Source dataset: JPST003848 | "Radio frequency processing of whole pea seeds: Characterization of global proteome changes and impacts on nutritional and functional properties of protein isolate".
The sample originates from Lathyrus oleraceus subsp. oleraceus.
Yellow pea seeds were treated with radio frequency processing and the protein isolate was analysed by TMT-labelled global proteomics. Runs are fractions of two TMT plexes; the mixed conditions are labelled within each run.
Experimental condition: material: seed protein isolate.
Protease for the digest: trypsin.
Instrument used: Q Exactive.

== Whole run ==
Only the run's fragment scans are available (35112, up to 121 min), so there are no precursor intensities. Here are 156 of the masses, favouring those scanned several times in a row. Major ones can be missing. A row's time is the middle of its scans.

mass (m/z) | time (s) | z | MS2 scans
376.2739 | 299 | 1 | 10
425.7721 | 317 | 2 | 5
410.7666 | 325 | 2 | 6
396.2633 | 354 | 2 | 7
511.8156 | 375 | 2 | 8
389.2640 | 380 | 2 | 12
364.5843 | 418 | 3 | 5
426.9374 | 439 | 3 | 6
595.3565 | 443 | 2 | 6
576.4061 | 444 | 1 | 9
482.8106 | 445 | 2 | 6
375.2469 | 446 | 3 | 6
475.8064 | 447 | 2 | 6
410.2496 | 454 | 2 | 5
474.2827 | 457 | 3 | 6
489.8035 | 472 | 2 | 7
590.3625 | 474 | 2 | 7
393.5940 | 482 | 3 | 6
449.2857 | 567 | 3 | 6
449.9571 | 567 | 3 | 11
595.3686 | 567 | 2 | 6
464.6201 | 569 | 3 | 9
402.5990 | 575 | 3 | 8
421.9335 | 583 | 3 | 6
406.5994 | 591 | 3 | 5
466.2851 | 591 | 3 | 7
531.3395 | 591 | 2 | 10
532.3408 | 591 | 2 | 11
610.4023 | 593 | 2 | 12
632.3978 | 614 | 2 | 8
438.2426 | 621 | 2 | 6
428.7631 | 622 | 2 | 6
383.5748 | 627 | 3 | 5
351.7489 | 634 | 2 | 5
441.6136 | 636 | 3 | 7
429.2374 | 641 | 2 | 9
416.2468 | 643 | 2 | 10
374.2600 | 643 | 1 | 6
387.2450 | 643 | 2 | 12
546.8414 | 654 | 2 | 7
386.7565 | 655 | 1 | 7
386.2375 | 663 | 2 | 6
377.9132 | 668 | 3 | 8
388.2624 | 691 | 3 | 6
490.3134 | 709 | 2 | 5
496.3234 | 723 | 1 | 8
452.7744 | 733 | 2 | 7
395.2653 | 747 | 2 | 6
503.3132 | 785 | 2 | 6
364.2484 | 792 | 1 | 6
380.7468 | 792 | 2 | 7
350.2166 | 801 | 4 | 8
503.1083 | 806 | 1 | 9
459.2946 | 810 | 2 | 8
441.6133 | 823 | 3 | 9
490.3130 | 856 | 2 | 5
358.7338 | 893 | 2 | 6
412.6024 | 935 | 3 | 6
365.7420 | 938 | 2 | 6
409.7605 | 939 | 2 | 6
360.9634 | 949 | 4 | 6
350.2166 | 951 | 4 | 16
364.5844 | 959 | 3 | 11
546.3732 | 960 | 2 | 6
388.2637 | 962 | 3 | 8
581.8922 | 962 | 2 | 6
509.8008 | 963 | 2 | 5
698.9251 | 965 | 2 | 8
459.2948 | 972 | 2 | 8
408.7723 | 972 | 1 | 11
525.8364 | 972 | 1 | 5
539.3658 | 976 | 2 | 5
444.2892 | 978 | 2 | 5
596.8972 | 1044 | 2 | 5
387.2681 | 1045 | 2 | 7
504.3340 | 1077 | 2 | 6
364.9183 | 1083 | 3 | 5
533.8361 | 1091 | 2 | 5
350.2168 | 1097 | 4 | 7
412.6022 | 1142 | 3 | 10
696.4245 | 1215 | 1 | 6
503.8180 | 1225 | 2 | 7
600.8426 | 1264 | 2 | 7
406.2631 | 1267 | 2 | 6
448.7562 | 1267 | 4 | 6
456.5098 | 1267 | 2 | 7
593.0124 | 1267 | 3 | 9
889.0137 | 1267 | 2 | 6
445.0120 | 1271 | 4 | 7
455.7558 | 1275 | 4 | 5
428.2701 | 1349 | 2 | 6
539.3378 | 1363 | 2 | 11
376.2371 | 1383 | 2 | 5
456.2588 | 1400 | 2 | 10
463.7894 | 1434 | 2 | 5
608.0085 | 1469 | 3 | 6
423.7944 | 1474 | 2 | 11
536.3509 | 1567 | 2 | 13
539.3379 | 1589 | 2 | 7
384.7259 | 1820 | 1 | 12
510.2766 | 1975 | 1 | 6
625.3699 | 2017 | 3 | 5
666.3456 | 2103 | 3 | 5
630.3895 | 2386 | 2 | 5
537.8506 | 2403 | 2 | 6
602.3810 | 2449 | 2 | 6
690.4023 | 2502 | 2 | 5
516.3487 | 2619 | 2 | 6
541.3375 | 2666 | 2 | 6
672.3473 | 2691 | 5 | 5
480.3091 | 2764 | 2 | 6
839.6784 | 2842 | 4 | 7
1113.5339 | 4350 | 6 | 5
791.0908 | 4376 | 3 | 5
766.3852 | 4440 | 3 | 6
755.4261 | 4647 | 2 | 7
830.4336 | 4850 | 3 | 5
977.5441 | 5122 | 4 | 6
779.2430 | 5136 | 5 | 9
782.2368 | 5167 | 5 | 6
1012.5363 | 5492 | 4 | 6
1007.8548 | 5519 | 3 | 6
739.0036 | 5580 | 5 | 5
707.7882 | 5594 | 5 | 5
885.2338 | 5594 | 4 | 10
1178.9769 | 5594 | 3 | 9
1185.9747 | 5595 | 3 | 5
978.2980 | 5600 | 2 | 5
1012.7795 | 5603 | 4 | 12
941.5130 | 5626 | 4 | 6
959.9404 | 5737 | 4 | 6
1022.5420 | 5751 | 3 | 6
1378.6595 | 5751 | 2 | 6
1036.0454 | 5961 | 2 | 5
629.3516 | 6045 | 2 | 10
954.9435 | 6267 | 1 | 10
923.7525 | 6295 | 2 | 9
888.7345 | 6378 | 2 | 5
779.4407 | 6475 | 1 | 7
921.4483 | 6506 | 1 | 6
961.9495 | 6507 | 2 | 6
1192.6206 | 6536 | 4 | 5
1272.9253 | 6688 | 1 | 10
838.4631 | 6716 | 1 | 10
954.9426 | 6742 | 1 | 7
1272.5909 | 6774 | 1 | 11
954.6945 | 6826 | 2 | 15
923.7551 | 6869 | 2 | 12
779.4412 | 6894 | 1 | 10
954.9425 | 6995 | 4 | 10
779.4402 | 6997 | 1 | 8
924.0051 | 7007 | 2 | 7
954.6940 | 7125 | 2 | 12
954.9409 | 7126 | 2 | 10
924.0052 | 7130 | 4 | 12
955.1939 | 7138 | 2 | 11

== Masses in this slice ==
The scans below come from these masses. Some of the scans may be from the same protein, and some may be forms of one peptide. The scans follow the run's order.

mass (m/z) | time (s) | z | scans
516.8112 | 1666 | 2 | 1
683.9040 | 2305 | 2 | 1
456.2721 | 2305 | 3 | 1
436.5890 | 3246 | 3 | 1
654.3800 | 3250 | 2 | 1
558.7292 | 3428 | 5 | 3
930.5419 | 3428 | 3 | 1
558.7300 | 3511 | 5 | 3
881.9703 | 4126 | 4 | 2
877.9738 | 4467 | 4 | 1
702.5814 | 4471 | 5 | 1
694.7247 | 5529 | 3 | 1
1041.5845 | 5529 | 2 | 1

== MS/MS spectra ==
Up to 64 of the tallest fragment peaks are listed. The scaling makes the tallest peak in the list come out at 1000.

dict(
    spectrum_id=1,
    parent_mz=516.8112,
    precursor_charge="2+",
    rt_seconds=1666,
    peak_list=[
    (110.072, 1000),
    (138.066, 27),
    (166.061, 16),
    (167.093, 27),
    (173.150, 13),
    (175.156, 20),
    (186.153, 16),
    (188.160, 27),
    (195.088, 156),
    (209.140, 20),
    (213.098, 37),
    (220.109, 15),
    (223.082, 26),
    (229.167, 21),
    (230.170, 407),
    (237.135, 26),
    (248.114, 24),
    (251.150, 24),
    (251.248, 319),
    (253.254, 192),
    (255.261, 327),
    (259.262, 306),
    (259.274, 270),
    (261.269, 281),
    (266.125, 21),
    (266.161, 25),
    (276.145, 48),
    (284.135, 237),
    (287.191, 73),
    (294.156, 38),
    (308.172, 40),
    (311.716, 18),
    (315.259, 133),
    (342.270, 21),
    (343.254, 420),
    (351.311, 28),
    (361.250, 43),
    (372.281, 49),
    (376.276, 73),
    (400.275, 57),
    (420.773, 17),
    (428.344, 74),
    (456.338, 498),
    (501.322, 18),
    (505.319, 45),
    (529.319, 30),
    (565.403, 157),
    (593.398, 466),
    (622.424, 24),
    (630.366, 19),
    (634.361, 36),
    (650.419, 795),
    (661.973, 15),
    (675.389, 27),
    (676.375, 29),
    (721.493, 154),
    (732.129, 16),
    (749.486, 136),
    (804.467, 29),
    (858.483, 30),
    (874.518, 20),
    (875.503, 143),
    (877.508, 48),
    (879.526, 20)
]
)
Peak assignments:
mz,ion
110.072,immonium H
167.093,int HG-CO
195.088,int HG
209.140,int VH-CO
230.170,tag ion
237.135,int VH
251.150,int LH
266.125,y3-H2O
284.135,y3
294.156,int HGV
308.172,int LHG
315.259,a1
343.254,b1
428.344,a2
456.338,b2
565.403,a3
593.398,b3
622.424,a4
650.419,b4
721.493,a5
749.486,b5
Proposed sequence: [TMT6plex]-LLHGVHGA
Est. probability: 0.90
Lower-ranked matches: none found
From: Ferritin-1, chloroplastic (P19975)

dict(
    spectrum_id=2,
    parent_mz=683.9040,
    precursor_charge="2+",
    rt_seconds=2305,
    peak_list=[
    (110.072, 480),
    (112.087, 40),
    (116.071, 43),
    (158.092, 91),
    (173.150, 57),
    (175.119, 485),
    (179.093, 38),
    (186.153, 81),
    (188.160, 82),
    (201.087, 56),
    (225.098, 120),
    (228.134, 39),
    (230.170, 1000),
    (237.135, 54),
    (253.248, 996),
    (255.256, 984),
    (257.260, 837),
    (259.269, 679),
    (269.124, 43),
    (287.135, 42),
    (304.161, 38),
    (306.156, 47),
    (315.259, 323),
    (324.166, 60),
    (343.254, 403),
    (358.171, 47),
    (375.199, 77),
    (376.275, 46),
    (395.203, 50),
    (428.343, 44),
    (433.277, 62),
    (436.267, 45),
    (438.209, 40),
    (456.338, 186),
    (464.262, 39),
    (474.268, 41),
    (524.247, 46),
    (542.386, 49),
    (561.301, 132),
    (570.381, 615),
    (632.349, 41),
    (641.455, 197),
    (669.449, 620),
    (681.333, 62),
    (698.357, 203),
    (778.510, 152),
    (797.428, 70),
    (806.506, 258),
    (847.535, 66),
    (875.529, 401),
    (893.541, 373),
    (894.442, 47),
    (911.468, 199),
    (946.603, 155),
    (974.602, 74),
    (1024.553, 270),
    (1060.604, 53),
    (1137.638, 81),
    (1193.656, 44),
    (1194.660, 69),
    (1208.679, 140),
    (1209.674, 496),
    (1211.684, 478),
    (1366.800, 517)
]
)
Peak assignments:
mz,ion
110.072,immonium H
112.087,immonium R-NH3
158.092,y1-NH3
175.119,y1
201.087,int AE
225.098,int HS
228.134,int LN
230.170,tag ion
237.135,int VH
287.135,y2-NH3
304.161,y2
306.156,int VHS-H2O
315.259,a1
324.166,int VHS
343.254,b1
358.171,y3-NH3
375.199,y3
395.203,int HSVA
428.343,a2
438.209,int NVHS
456.338,b2
464.262,int LNVH
474.268,y4
542.386,a3
561.301,y5
570.381,b3
641.455,a4
669.449,b4
681.333,y6-NH3
698.357,y6
778.510,a5
797.428,y7
806.506,b5
875.529,b6-H2O
893.541,b6
894.442,y8-NH3
911.468,y8
974.602,b7-H2O
1024.553,y9
1366.800,parent
Proposed sequence: [TMT6plex]-LLNVHSVAER
Est. probability: 0.99
Lower-ranked matches: none found
From: Ferritin-1, chloroplastic (P19975)

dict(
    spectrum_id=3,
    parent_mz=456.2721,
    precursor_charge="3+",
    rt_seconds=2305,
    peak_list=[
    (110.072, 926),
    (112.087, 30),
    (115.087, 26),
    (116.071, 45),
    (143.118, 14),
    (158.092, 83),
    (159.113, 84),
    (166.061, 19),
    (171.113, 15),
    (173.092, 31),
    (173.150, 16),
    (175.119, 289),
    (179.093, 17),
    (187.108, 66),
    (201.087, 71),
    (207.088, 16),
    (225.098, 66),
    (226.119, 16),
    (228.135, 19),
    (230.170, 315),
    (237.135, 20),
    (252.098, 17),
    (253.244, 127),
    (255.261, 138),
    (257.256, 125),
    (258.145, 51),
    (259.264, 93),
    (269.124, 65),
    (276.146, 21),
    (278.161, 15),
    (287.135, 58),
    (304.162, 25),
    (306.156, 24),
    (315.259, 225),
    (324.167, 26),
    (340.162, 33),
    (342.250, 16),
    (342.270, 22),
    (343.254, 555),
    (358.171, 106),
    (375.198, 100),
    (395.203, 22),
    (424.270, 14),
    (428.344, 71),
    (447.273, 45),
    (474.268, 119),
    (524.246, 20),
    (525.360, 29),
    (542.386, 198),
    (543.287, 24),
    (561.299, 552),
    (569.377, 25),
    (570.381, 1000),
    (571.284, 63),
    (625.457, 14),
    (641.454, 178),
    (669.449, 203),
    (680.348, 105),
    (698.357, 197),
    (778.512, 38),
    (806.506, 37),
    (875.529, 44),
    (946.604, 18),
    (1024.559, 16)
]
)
Same neutral mass as scan 2, at another charge and at about the same time. Shared peaks include scan 2's b5, y1, y2, y3, y4, y5, y6 and y9.
Peak assignments:
mz,ion
110.072,immonium H
112.087,immonium R-NH3
143.118,int VA-CO
158.092,y1-NH3
159.113,int SV-CO
171.113,int VA
173.092,int AE-CO
175.119,y1
187.108,int SV
201.087,int AE
207.088,int HS-H2O
225.098,int HS
228.135,int LN
230.170,tag ion
237.135,int VH
258.145,int SVA
287.135,y2-NH3
304.162,y2
306.156,int VHS-H2O
315.259,a1
324.167,int VHS
343.254,b1
358.171,y3-NH3
375.198,y3
395.203,int HSVA
428.344,a2
447.273,b6++
474.268,y4
542.386,a3
543.287,y5-H2O
561.299,y5
570.381,b3
641.454,a4
669.449,b4
680.348,y6-H2O
698.357,y6
778.512,a5
806.506,b5
875.529,b6-H2O
1024.559,y9
Proposed sequence: [TMT6plex]-LLNVHSVAER
Est. probability: 0.99
Lower-ranked matches: none found
From: Ferritin-1, chloroplastic (P19975)

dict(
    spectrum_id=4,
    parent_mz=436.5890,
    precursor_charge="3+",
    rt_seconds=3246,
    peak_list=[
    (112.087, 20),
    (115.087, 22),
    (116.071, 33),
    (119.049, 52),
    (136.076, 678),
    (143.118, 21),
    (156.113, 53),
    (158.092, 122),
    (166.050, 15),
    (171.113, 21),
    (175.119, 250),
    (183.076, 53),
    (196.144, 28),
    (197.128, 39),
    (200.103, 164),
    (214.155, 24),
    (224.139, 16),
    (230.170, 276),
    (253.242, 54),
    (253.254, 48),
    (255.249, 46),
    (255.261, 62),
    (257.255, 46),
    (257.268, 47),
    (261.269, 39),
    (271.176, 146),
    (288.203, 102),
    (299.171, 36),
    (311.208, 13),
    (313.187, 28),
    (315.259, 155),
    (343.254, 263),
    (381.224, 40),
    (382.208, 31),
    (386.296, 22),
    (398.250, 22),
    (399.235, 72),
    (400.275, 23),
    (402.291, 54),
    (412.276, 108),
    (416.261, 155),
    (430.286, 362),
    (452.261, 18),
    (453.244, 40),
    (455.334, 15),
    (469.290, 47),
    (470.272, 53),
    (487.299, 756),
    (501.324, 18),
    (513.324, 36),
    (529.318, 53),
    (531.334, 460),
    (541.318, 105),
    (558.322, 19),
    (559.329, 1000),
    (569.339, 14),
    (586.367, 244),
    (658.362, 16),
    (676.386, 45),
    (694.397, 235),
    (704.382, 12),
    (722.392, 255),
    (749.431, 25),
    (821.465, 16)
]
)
Peak assignments:
mz,ion
112.087,immonium R-NH3
136.076,immonium Y
143.118,int VA-CO
158.092,y1-NH3
171.113,int VA
175.119,y1
200.103,int AQ
230.170,tag ion
271.176,y2-NH3
288.203,y2
299.171,int VAQ
313.187,int AQL
315.259,a1
343.254,b1
398.250,y3-H2O
399.235,y3-NH3
402.291,a2
412.276,b2-H2O
416.261,y3
430.286,b2
469.290,y4-H2O
470.272,y4-NH3
487.299,y4
531.334,a3
541.318,b3-H2O
559.329,b3
569.339,y5-NH3
586.367,y5
694.397,a4
704.382,b4-H2O
722.392,b4
749.431,y6
821.465,b5
Proposed sequence: [TMT6plex]-ISEYVAQLR
Est. probability: 0.99
Lower-ranked matches: none found
From: Ferritin-1, chloroplastic (P19975)

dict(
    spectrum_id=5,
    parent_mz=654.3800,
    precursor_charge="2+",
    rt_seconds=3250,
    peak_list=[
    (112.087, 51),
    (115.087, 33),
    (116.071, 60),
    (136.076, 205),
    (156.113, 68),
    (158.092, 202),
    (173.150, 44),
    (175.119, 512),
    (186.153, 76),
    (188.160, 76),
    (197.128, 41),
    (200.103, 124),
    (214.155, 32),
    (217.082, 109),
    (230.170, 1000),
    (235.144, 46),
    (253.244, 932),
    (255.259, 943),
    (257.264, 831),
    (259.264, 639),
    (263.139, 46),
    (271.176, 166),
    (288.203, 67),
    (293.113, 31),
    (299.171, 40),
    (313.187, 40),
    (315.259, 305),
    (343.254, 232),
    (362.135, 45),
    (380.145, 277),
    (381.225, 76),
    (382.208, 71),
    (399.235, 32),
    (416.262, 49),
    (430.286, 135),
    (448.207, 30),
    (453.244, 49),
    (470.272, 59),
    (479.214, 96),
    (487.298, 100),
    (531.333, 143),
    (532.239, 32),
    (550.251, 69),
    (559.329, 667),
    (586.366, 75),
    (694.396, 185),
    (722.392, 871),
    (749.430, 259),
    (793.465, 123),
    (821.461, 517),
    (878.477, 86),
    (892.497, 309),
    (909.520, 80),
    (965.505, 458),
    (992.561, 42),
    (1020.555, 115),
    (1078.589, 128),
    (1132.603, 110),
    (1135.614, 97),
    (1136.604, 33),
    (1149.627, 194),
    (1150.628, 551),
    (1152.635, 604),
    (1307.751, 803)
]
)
Same neutral mass as scan 4, at another charge and at about the same time. Shared peaks include scan 4's b4, b5, y1, y2, y3, y4, y5 and y6.
Peak assignments:
mz,ion
112.087,immonium R-NH3
136.076,immonium Y
158.092,y1-NH3
175.119,y1
230.170,tag ion
271.176,y2-NH3
288.203,y2
299.171,int VAQ
313.187,int AQL
315.259,a1
343.254,b1
362.135,int SEY-H2O
380.145,int SEY
399.235,y3-NH3
416.262,y3
430.286,b2
470.272,y4-NH3
479.214,int SEYV
487.298,y4
531.333,a3
559.329,b3
586.366,y5
694.396,a4
722.392,b4
749.430,y6
793.465,a5
821.461,b5
878.477,y7
892.497,b6
965.505,y8
992.561,a7
1020.555,b7
1307.751,parent
Proposed sequence: [TMT6plex]-ISEYVAQLR
Est. probability: 0.99
Lower-ranked matches: none found
From: Ferritin-1, chloroplastic (P19975)

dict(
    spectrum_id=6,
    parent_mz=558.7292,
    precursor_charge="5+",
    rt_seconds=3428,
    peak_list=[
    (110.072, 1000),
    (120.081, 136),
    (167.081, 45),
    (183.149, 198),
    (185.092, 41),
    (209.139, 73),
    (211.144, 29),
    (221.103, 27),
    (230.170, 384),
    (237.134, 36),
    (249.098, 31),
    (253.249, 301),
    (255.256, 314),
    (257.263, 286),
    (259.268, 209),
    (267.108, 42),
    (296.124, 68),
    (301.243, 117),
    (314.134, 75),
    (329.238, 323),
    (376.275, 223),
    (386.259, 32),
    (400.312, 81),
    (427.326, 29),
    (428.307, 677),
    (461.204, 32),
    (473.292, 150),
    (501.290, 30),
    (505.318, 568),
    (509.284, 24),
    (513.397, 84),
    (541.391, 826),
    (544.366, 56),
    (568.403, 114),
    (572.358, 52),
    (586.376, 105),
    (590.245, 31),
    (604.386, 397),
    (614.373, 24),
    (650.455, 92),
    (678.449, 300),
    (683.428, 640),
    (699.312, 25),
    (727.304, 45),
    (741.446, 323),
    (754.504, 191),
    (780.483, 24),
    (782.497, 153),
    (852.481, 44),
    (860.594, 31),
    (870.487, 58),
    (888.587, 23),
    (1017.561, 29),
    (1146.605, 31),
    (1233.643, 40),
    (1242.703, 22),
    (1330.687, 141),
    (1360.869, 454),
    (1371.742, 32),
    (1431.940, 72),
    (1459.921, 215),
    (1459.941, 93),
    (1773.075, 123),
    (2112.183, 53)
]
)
Peak assignments:
mz,ion
110.072,immonium H
120.081,immonium F
167.081,int PS-H2O
183.149,int PI-CO
185.092,int PS
209.139,int HV-CO
211.144,int PI
230.170,tag ion
237.134,int HV
249.098,int EH-H2O
267.108,int EH
296.124,int PSE-H2O
301.243,a1
314.134,int PSE
329.238,b1
376.275,y1
400.312,a2
428.307,b2
461.204,int PSEF
473.292,int K[TMT6plex]D
505.318,y2
509.284,y6++
513.397,a3
541.391,b3
568.403,int PIK[TMT6plex]
572.358,int K[TMT6plex]DV
586.376,y3-H2O
590.245,int PSEFE
604.386,y3
650.455,a4
678.449,b4
683.428,int PIK[TMT6plex]D
727.304,int PSEFEH
741.446,y4
782.497,int PIK[TMT6plex]DV
852.481,y5-H2O
860.594,a6
870.487,y5
888.587,b6
1017.561,y6
1146.605,y7
1233.643,y8
1330.687,y9
1360.869,b8
1431.940,a9
1459.941,b9
1773.075,b12
2112.183,y14
Proposed sequence: [TMT6plex]-VVLHPIK[TMT6plex]DVPSEFEHVEK[TMT6plex]
Est. probability: 0.99
Lower-ranked matches: none found
From: Ferritin-1, chloroplastic (P19975)

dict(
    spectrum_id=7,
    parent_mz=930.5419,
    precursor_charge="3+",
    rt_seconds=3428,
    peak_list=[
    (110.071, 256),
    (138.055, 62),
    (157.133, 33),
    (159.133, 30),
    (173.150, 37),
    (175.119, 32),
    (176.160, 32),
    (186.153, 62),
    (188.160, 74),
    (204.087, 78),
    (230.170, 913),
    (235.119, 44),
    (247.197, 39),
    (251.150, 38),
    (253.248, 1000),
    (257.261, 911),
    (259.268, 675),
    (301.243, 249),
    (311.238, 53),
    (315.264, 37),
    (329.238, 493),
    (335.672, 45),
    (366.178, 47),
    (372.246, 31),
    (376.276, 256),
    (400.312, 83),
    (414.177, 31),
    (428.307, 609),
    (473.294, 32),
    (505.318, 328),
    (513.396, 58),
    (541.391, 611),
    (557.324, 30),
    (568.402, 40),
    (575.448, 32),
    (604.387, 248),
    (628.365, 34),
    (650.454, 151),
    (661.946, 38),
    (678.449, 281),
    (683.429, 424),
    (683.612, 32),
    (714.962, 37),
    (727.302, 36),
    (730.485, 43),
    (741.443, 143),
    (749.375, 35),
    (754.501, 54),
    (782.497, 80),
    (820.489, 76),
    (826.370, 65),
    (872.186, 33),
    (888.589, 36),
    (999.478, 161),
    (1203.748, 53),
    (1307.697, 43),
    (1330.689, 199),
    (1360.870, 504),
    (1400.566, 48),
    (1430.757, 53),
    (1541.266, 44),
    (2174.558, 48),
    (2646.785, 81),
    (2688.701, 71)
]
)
Same neutral mass as scan 6, in a different charge state and at about the same time. The peaks in common include scan 6's b4, b6, b8, y1, y2, y3, y4 and y9.
Peak assignments:
mz,ion
110.071,immonium H
230.170,tag ion
235.119,int HP
251.150,int LH
301.243,a1
329.238,b1
366.178,int EHV
376.276,y1
400.312,a2
414.177,int FEH
428.307,b2
473.294,int K[TMT6plex]D
505.318,y2
513.396,a3
541.391,b3
568.402,int PIK[TMT6plex]
604.387,y3
650.454,a4
678.449,b4
683.429,int PIK[TMT6plex]D
727.302,int PSEFEH
741.443,y4
782.497,int PIK[TMT6plex]DV
888.589,b6
1330.689,y9
1360.870,b8
Proposed sequence: [TMT6plex]-VVLHPIK[TMT6plex]DVPSEFEHVEK[TMT6plex]
Est. probability: 0.99
Lower-ranked matches: none found
From: Ferritin-1, chloroplastic (P19975)

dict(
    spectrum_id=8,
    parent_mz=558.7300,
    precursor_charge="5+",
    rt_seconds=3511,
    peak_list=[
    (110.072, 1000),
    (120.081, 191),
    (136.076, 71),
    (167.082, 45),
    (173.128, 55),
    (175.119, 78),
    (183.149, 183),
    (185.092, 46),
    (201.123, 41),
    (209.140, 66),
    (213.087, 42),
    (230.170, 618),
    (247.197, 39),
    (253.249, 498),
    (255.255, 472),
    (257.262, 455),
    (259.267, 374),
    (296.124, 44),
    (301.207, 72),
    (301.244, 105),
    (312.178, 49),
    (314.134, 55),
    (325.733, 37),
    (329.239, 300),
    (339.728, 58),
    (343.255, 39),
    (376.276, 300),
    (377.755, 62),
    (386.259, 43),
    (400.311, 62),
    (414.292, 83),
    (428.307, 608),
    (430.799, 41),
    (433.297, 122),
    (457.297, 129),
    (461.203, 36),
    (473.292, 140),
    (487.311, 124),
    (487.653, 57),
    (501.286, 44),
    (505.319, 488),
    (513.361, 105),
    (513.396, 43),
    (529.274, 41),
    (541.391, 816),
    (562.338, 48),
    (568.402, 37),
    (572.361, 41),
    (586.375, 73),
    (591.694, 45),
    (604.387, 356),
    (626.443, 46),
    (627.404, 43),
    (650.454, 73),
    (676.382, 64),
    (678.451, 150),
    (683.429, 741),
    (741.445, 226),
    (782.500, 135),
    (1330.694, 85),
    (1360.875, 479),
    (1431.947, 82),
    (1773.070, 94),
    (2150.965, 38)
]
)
Same precursor as scan 6. The peaks in common include that scan's b4, b8, b12, y1, y2, y3, y4 and y9.
Peak assignments:
mz,ion
110.072,immonium H
120.081,immonium F
167.082,int PS-H2O
185.092,int PS
230.170,tag ion
296.124,int PSE-H2O
301.244,a1
314.134,int PSE
329.239,b1
339.728,b4++
376.276,y1
400.311,a2
428.307,b2
461.203,int PSEF
473.292,int K[TMT6plex]D
487.311,y2-H2O
505.319,y2
513.396,a3
541.391,b3
568.402,int PIK[TMT6plex]
572.361,int K[TMT6plex]DV
586.375,y3-H2O
591.694,b12+++
604.387,y3
650.454,a4
678.451,b4
683.429,int PIK[TMT6plex]D
741.445,y4
782.500,int PIK[TMT6plex]DV
1330.694,y9
1360.875,b8
1773.070,b12
Proposed sequence: [TMT6plex]-VVLHPIK[TMT6plex]DVPSEFEHVEK[TMT6plex]
Est. probability: 0.99
Lower-ranked matches: none found
From: Ferritin-1, chloroplastic (P19975)

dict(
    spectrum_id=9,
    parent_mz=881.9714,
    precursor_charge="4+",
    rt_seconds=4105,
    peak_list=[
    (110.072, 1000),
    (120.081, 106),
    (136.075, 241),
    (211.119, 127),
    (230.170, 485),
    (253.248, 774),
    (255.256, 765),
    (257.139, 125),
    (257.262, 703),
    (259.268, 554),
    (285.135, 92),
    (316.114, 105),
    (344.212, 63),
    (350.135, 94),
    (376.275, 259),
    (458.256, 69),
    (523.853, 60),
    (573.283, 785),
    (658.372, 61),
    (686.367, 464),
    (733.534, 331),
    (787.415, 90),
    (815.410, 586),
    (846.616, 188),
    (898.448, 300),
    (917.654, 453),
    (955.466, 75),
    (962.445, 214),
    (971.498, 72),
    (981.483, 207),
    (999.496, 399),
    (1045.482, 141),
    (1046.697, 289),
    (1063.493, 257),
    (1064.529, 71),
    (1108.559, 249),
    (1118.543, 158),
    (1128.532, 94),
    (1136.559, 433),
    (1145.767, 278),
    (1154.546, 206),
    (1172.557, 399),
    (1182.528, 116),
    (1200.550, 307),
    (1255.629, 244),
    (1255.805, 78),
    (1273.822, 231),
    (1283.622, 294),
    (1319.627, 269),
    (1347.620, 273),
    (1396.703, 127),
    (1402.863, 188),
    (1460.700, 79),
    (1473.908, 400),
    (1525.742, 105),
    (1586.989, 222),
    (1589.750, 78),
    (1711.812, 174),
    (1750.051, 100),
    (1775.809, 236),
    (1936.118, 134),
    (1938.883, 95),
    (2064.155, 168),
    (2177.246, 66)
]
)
Peak assignments:
mz,ion
110.072,immonium H
120.081,immonium F
136.075,immonium Y
230.170,tag ion
257.139,int HF-CO
285.135,int HF
316.114,int EGE
344.212,b1
350.135,int GEY
376.275,y1
458.256,b2
523.853,y5++
573.283,b3
658.372,a4
686.367,b4
733.534,y2
787.415,a5
815.410,b5
846.616,y3
898.448,b6-CH4SO
917.654,y4
962.445,b6
999.496,b7-CH4SO
1045.482,b7-H2O
1046.697,y5
1063.493,b7
1136.559,b8-CH4SO
1145.767,y6
1172.557,a8
1200.550,b8
1255.805,y7-H2O
1273.822,y7
1283.622,b9-CH4SO
1319.627,a9
1347.620,b9
1396.703,b10-CH4SO
1402.863,y8
1460.700,b10
1473.908,y9
1525.742,b11-CH4SO
1586.989,y10
1589.750,b11
1711.812,b13-CH4SO
1750.051,y11
1775.809,b13
1936.118,y13
1938.883,b14
Proposed sequence: [TMT6plex]-NNDLEM[Oxidation]THFIEGEYLAEQVEAIK[TMT6plex]K[TMT6plex]
Est. probability: 0.99
Lower-ranked matches: none found
From: Ferritin-1, chloroplastic (P19975)

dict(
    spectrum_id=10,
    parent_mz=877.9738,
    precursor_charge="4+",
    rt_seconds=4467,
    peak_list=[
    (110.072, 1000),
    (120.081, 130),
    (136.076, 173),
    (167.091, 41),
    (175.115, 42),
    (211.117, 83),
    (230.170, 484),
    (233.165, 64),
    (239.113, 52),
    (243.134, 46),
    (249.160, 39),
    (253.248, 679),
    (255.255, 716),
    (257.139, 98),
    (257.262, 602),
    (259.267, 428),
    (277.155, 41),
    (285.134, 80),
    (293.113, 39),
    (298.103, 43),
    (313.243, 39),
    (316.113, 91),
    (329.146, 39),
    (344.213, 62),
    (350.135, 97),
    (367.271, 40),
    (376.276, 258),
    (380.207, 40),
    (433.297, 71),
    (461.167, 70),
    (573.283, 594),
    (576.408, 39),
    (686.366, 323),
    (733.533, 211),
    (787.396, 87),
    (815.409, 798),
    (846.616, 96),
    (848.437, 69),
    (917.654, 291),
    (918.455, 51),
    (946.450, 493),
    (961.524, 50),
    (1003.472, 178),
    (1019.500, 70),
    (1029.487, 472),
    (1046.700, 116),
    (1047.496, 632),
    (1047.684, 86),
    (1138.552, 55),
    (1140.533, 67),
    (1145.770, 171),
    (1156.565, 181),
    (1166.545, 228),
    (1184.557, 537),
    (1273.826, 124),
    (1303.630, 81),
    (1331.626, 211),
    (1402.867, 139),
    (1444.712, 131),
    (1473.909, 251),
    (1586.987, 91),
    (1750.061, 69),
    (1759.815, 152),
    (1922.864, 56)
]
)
Relative to scan 9, this peptide measures about 15.99 Da lighter. Recurring here: that scan's y4, y5, y6, y7, y8, y9, y10 and y11. Moved by the same mass: scan 9's b6 to 946.450, b7 to 1047.496, b8 to 1184.557, b9 to 1331.626, b10 to 1444.712.
Peak assignments:
mz,ion
110.072,immonium H
120.081,immonium F
136.076,immonium Y
211.117,int TH-CO
230.170,tag ion
239.113,int TH
243.134,int LE
249.160,int YL-CO
257.139,int HF-CO
277.155,int YL
285.134,int HF
293.113,int EY
298.103,int EGE-H2O
316.113,int EGE
329.146,int AEQ
344.213,b1
350.135,int GEY
367.271,y2++
376.276,y1
573.283,b3
686.366,b4
733.533,y2
815.409,b5
846.616,y3
917.654,y4
918.455,a6
946.450,b6
1019.500,a7
1029.487,b7-H2O
1046.700,y5
1047.496,b7
1145.770,y6
1156.565,a8
1166.545,b8-H2O
1184.557,b8
1273.826,y7
1303.630,a9
1331.626,b9
1402.867,y8
1444.712,b10
1473.909,y9
1586.987,y10
1750.061,y11
1759.815,b13
1922.864,b14
Proposed sequence: [TMT6plex]-NNDLEMTHFIEGEYLAEQVEAIK[TMT6plex]K[TMT6plex]
Est. probability: 0.99
Lower-ranked matches: none found
From: Ferritin-1, chloroplastic (P19975)

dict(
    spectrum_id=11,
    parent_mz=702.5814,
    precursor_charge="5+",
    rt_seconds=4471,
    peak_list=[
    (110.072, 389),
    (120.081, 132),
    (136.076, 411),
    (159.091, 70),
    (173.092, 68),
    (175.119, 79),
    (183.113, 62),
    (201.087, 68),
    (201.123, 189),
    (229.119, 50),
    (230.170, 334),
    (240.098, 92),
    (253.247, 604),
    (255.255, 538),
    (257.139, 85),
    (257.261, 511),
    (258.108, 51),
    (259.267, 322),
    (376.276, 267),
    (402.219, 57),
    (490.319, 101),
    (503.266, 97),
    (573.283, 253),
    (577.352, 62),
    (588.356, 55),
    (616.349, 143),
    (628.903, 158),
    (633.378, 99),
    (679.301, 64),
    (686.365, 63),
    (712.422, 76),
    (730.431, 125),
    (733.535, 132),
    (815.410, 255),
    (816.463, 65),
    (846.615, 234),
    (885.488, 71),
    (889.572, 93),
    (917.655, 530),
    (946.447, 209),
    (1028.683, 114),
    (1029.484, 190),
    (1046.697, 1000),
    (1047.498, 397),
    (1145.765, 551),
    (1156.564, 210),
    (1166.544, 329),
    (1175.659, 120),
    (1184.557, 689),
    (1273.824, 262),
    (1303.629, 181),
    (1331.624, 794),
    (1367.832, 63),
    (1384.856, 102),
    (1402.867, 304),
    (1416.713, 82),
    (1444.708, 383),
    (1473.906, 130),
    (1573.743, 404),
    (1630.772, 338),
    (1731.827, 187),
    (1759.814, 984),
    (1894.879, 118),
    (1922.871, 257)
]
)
The same neutral mass as scan 10, at another charge and at about the same time. Shared peaks include that scan's y2, y3, y4, y5, y6, y7, y8 and y9.
Peak assignments:
mz,ion
110.072,immonium H
120.081,immonium F
136.076,immonium Y
173.092,int AE-CO
201.087,int AE
201.123,int DL-CO
229.119,int DL
230.170,tag ion
240.098,int EQ-H2O
258.108,int EQ
376.276,y1
573.283,b3
628.903,y7-NH3++
686.365,b4
733.535,y2
815.410,b5
846.615,y3
917.655,y4
946.447,b6
1028.683,y5-H2O
1029.484,b7-H2O
1046.697,y5
1047.498,b7
1145.765,y6
1156.564,a8
1166.544,b8-H2O
1184.557,b8
1273.824,y7
1303.629,a9
1331.624,b9
1384.856,y8-H2O
1402.867,y8
1416.713,a10
1444.708,b10
1473.906,y9
1573.743,b11
1630.772,b12
1731.827,a13
1759.814,b13
1894.879,a14
1922.871,b14
Proposed sequence: [TMT6plex]-NNDLEMTHFIEGEYLAEQVEAIK[TMT6plex]K[TMT6plex]
Est. probability: 0.99
Lower-ranked matches: none found
From: Ferritin-1, chloroplastic (P19975)

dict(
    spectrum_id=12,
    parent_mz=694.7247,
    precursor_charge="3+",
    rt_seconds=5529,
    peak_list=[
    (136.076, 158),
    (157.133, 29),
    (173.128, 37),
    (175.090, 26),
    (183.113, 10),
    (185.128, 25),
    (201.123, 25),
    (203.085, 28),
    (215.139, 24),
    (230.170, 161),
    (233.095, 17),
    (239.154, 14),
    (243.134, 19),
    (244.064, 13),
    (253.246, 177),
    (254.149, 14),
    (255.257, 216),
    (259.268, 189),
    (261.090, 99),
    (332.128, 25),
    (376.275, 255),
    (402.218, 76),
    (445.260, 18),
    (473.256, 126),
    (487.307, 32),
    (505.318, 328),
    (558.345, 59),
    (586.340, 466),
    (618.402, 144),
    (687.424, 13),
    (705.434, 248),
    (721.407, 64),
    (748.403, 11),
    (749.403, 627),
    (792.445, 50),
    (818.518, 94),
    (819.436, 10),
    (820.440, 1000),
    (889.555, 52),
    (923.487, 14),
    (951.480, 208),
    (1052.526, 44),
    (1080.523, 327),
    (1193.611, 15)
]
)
Peak assignments:
mz,ion
136.076,immonium Y
157.133,int AL-CO
173.128,int LS-CO
175.090,int AM-CO
183.113,int LS-H2O
185.128,int AL
201.123,int LS
203.085,int AM
215.139,int EL-CO
230.170,tag ion
233.095,int ME-CO
243.134,int EL
261.090,int ME
332.128,int AME
376.275,y1
402.218,b2
445.260,a3
473.256,b3
487.307,y2-H2O
505.318,y2
558.345,a4
586.340,b4
618.402,y3
687.424,y4-H2O
705.434,y4
721.407,a5
749.403,b5
792.445,a6
818.518,y5
820.440,b6
889.555,y6
923.487,a7
951.480,b7
1052.526,a8
1080.523,b8
1193.611,b9
Proposed sequence: [TMT6plex]-GDALYAMELALSLEK[TMT6plex]
Est. probability: 0.99
Lower-ranked matches: none found
From: Ferritin-1, chloroplastic (P19975)

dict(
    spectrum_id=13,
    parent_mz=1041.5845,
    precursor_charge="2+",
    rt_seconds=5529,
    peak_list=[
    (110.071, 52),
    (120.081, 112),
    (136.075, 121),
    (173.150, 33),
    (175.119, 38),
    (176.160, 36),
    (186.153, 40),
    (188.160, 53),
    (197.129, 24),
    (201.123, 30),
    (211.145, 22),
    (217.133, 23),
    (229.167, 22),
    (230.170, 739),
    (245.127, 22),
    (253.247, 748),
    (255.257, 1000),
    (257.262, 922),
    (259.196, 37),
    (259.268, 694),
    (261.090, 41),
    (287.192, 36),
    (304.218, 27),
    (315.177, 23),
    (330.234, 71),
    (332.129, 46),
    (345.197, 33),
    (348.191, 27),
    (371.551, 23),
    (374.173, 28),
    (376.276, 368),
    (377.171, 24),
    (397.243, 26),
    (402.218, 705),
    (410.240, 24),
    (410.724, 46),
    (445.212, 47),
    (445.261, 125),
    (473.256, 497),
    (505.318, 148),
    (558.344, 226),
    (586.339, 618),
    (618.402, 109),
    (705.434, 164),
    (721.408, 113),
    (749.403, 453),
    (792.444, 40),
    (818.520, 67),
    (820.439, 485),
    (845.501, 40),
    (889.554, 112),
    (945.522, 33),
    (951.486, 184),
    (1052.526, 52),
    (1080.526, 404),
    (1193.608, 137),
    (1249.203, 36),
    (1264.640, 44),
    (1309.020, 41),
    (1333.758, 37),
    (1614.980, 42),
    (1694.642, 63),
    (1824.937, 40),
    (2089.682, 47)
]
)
Same neutral mass as scan 12, at another charge and at about the same time. Recurring here: scan 12's b8, b9, y1, y2, y3, y4, y5 and y6.
Peak assignments:
mz,ion
136.075,immonium Y
201.123,int LS
230.170,tag ion
259.196,a1
261.090,int ME
287.192,b1
332.129,int AME
348.191,int ALY
374.173,int MEL
376.276,y1
402.218,b2
445.212,int AMEL
445.261,a3
473.256,b3
505.318,y2
558.344,a4
586.339,b4
618.402,y3
705.434,y4
721.408,a5
749.403,b5
792.444,a6
818.520,y5
820.439,b6
889.554,y6
951.486,b7
1052.526,a8
1080.526,b8
1193.608,b9
1264.640,b10
1333.758,y10
Proposed sequence: [TMT6plex]-GDALYAMELALSLEK[TMT6plex]
Est. probability: 0.99
Lower-ranked matches: none found
From: Ferritin-1, chloroplastic (P19975)

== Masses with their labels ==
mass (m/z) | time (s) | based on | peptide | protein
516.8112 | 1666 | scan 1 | [TMT6plex]-LLHGVHGA | Ferritin-1, chloroplastic (P19975)
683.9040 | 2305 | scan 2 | [TMT6plex]-LLNVHSVAER | Ferritin-1, chloroplastic (P19975)
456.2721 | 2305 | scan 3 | [TMT6plex]-LLNVHSVAER | Ferritin-1, chloroplastic (P19975)
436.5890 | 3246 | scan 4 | [TMT6plex]-ISEYVAQLR | Ferritin-1, chloroplastic (P19975)
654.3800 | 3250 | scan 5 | [TMT6plex]-ISEYVAQLR | Ferritin-1, chloroplastic (P19975)
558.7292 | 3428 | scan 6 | [TMT6plex]-VVLHPIK[TMT6plex]DVPSEFEHVEK[TMT6plex] | Ferritin-1, chloroplastic (P19975)
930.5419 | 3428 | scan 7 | [TMT6plex]-VVLHPIK[TMT6plex]DVPSEFEHVEK[TMT6plex] | Ferritin-1, chloroplastic (P19975)
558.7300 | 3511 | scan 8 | [TMT6plex]-VVLHPIK[TMT6plex]DVPSEFEHVEK[TMT6plex] | Ferritin-1, chloroplastic (P19975)
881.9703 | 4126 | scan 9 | [TMT6plex]-NNDLEM[Oxidation]THFIEGEYLAEQVEAIK[TMT6plex]K[TMT6plex] | Ferritin-1, chloroplastic (P19975)
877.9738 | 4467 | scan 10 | [TMT6plex]-NNDLEMTHFIEGEYLAEQVEAIK[TMT6plex]K[TMT6plex] | Ferritin-1, chloroplastic (P19975)
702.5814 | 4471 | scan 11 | [TMT6plex]-NNDLEMTHFIEGEYLAEQVEAIK[TMT6plex]K[TMT6plex] | Ferritin-1, chloroplastic (P19975)
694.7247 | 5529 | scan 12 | [TMT6plex]-GDALYAMELALSLEK[TMT6plex] | Ferritin-1, chloroplastic (P19975)
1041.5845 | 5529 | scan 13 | [TMT6plex]-GDALYAMELALSLEK[TMT6plex] | Ferritin-1, chloroplastic (P19975)

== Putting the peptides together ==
- Scans 1, 2, 3, 4, 5, 6, 7, 8, 9, 10, 11, 12 and 13: 6 peptides of Ferritin-1, chloroplastic (P19975). These scans cover residues 151-183, 189-231 and 246-253 of its 253 residues.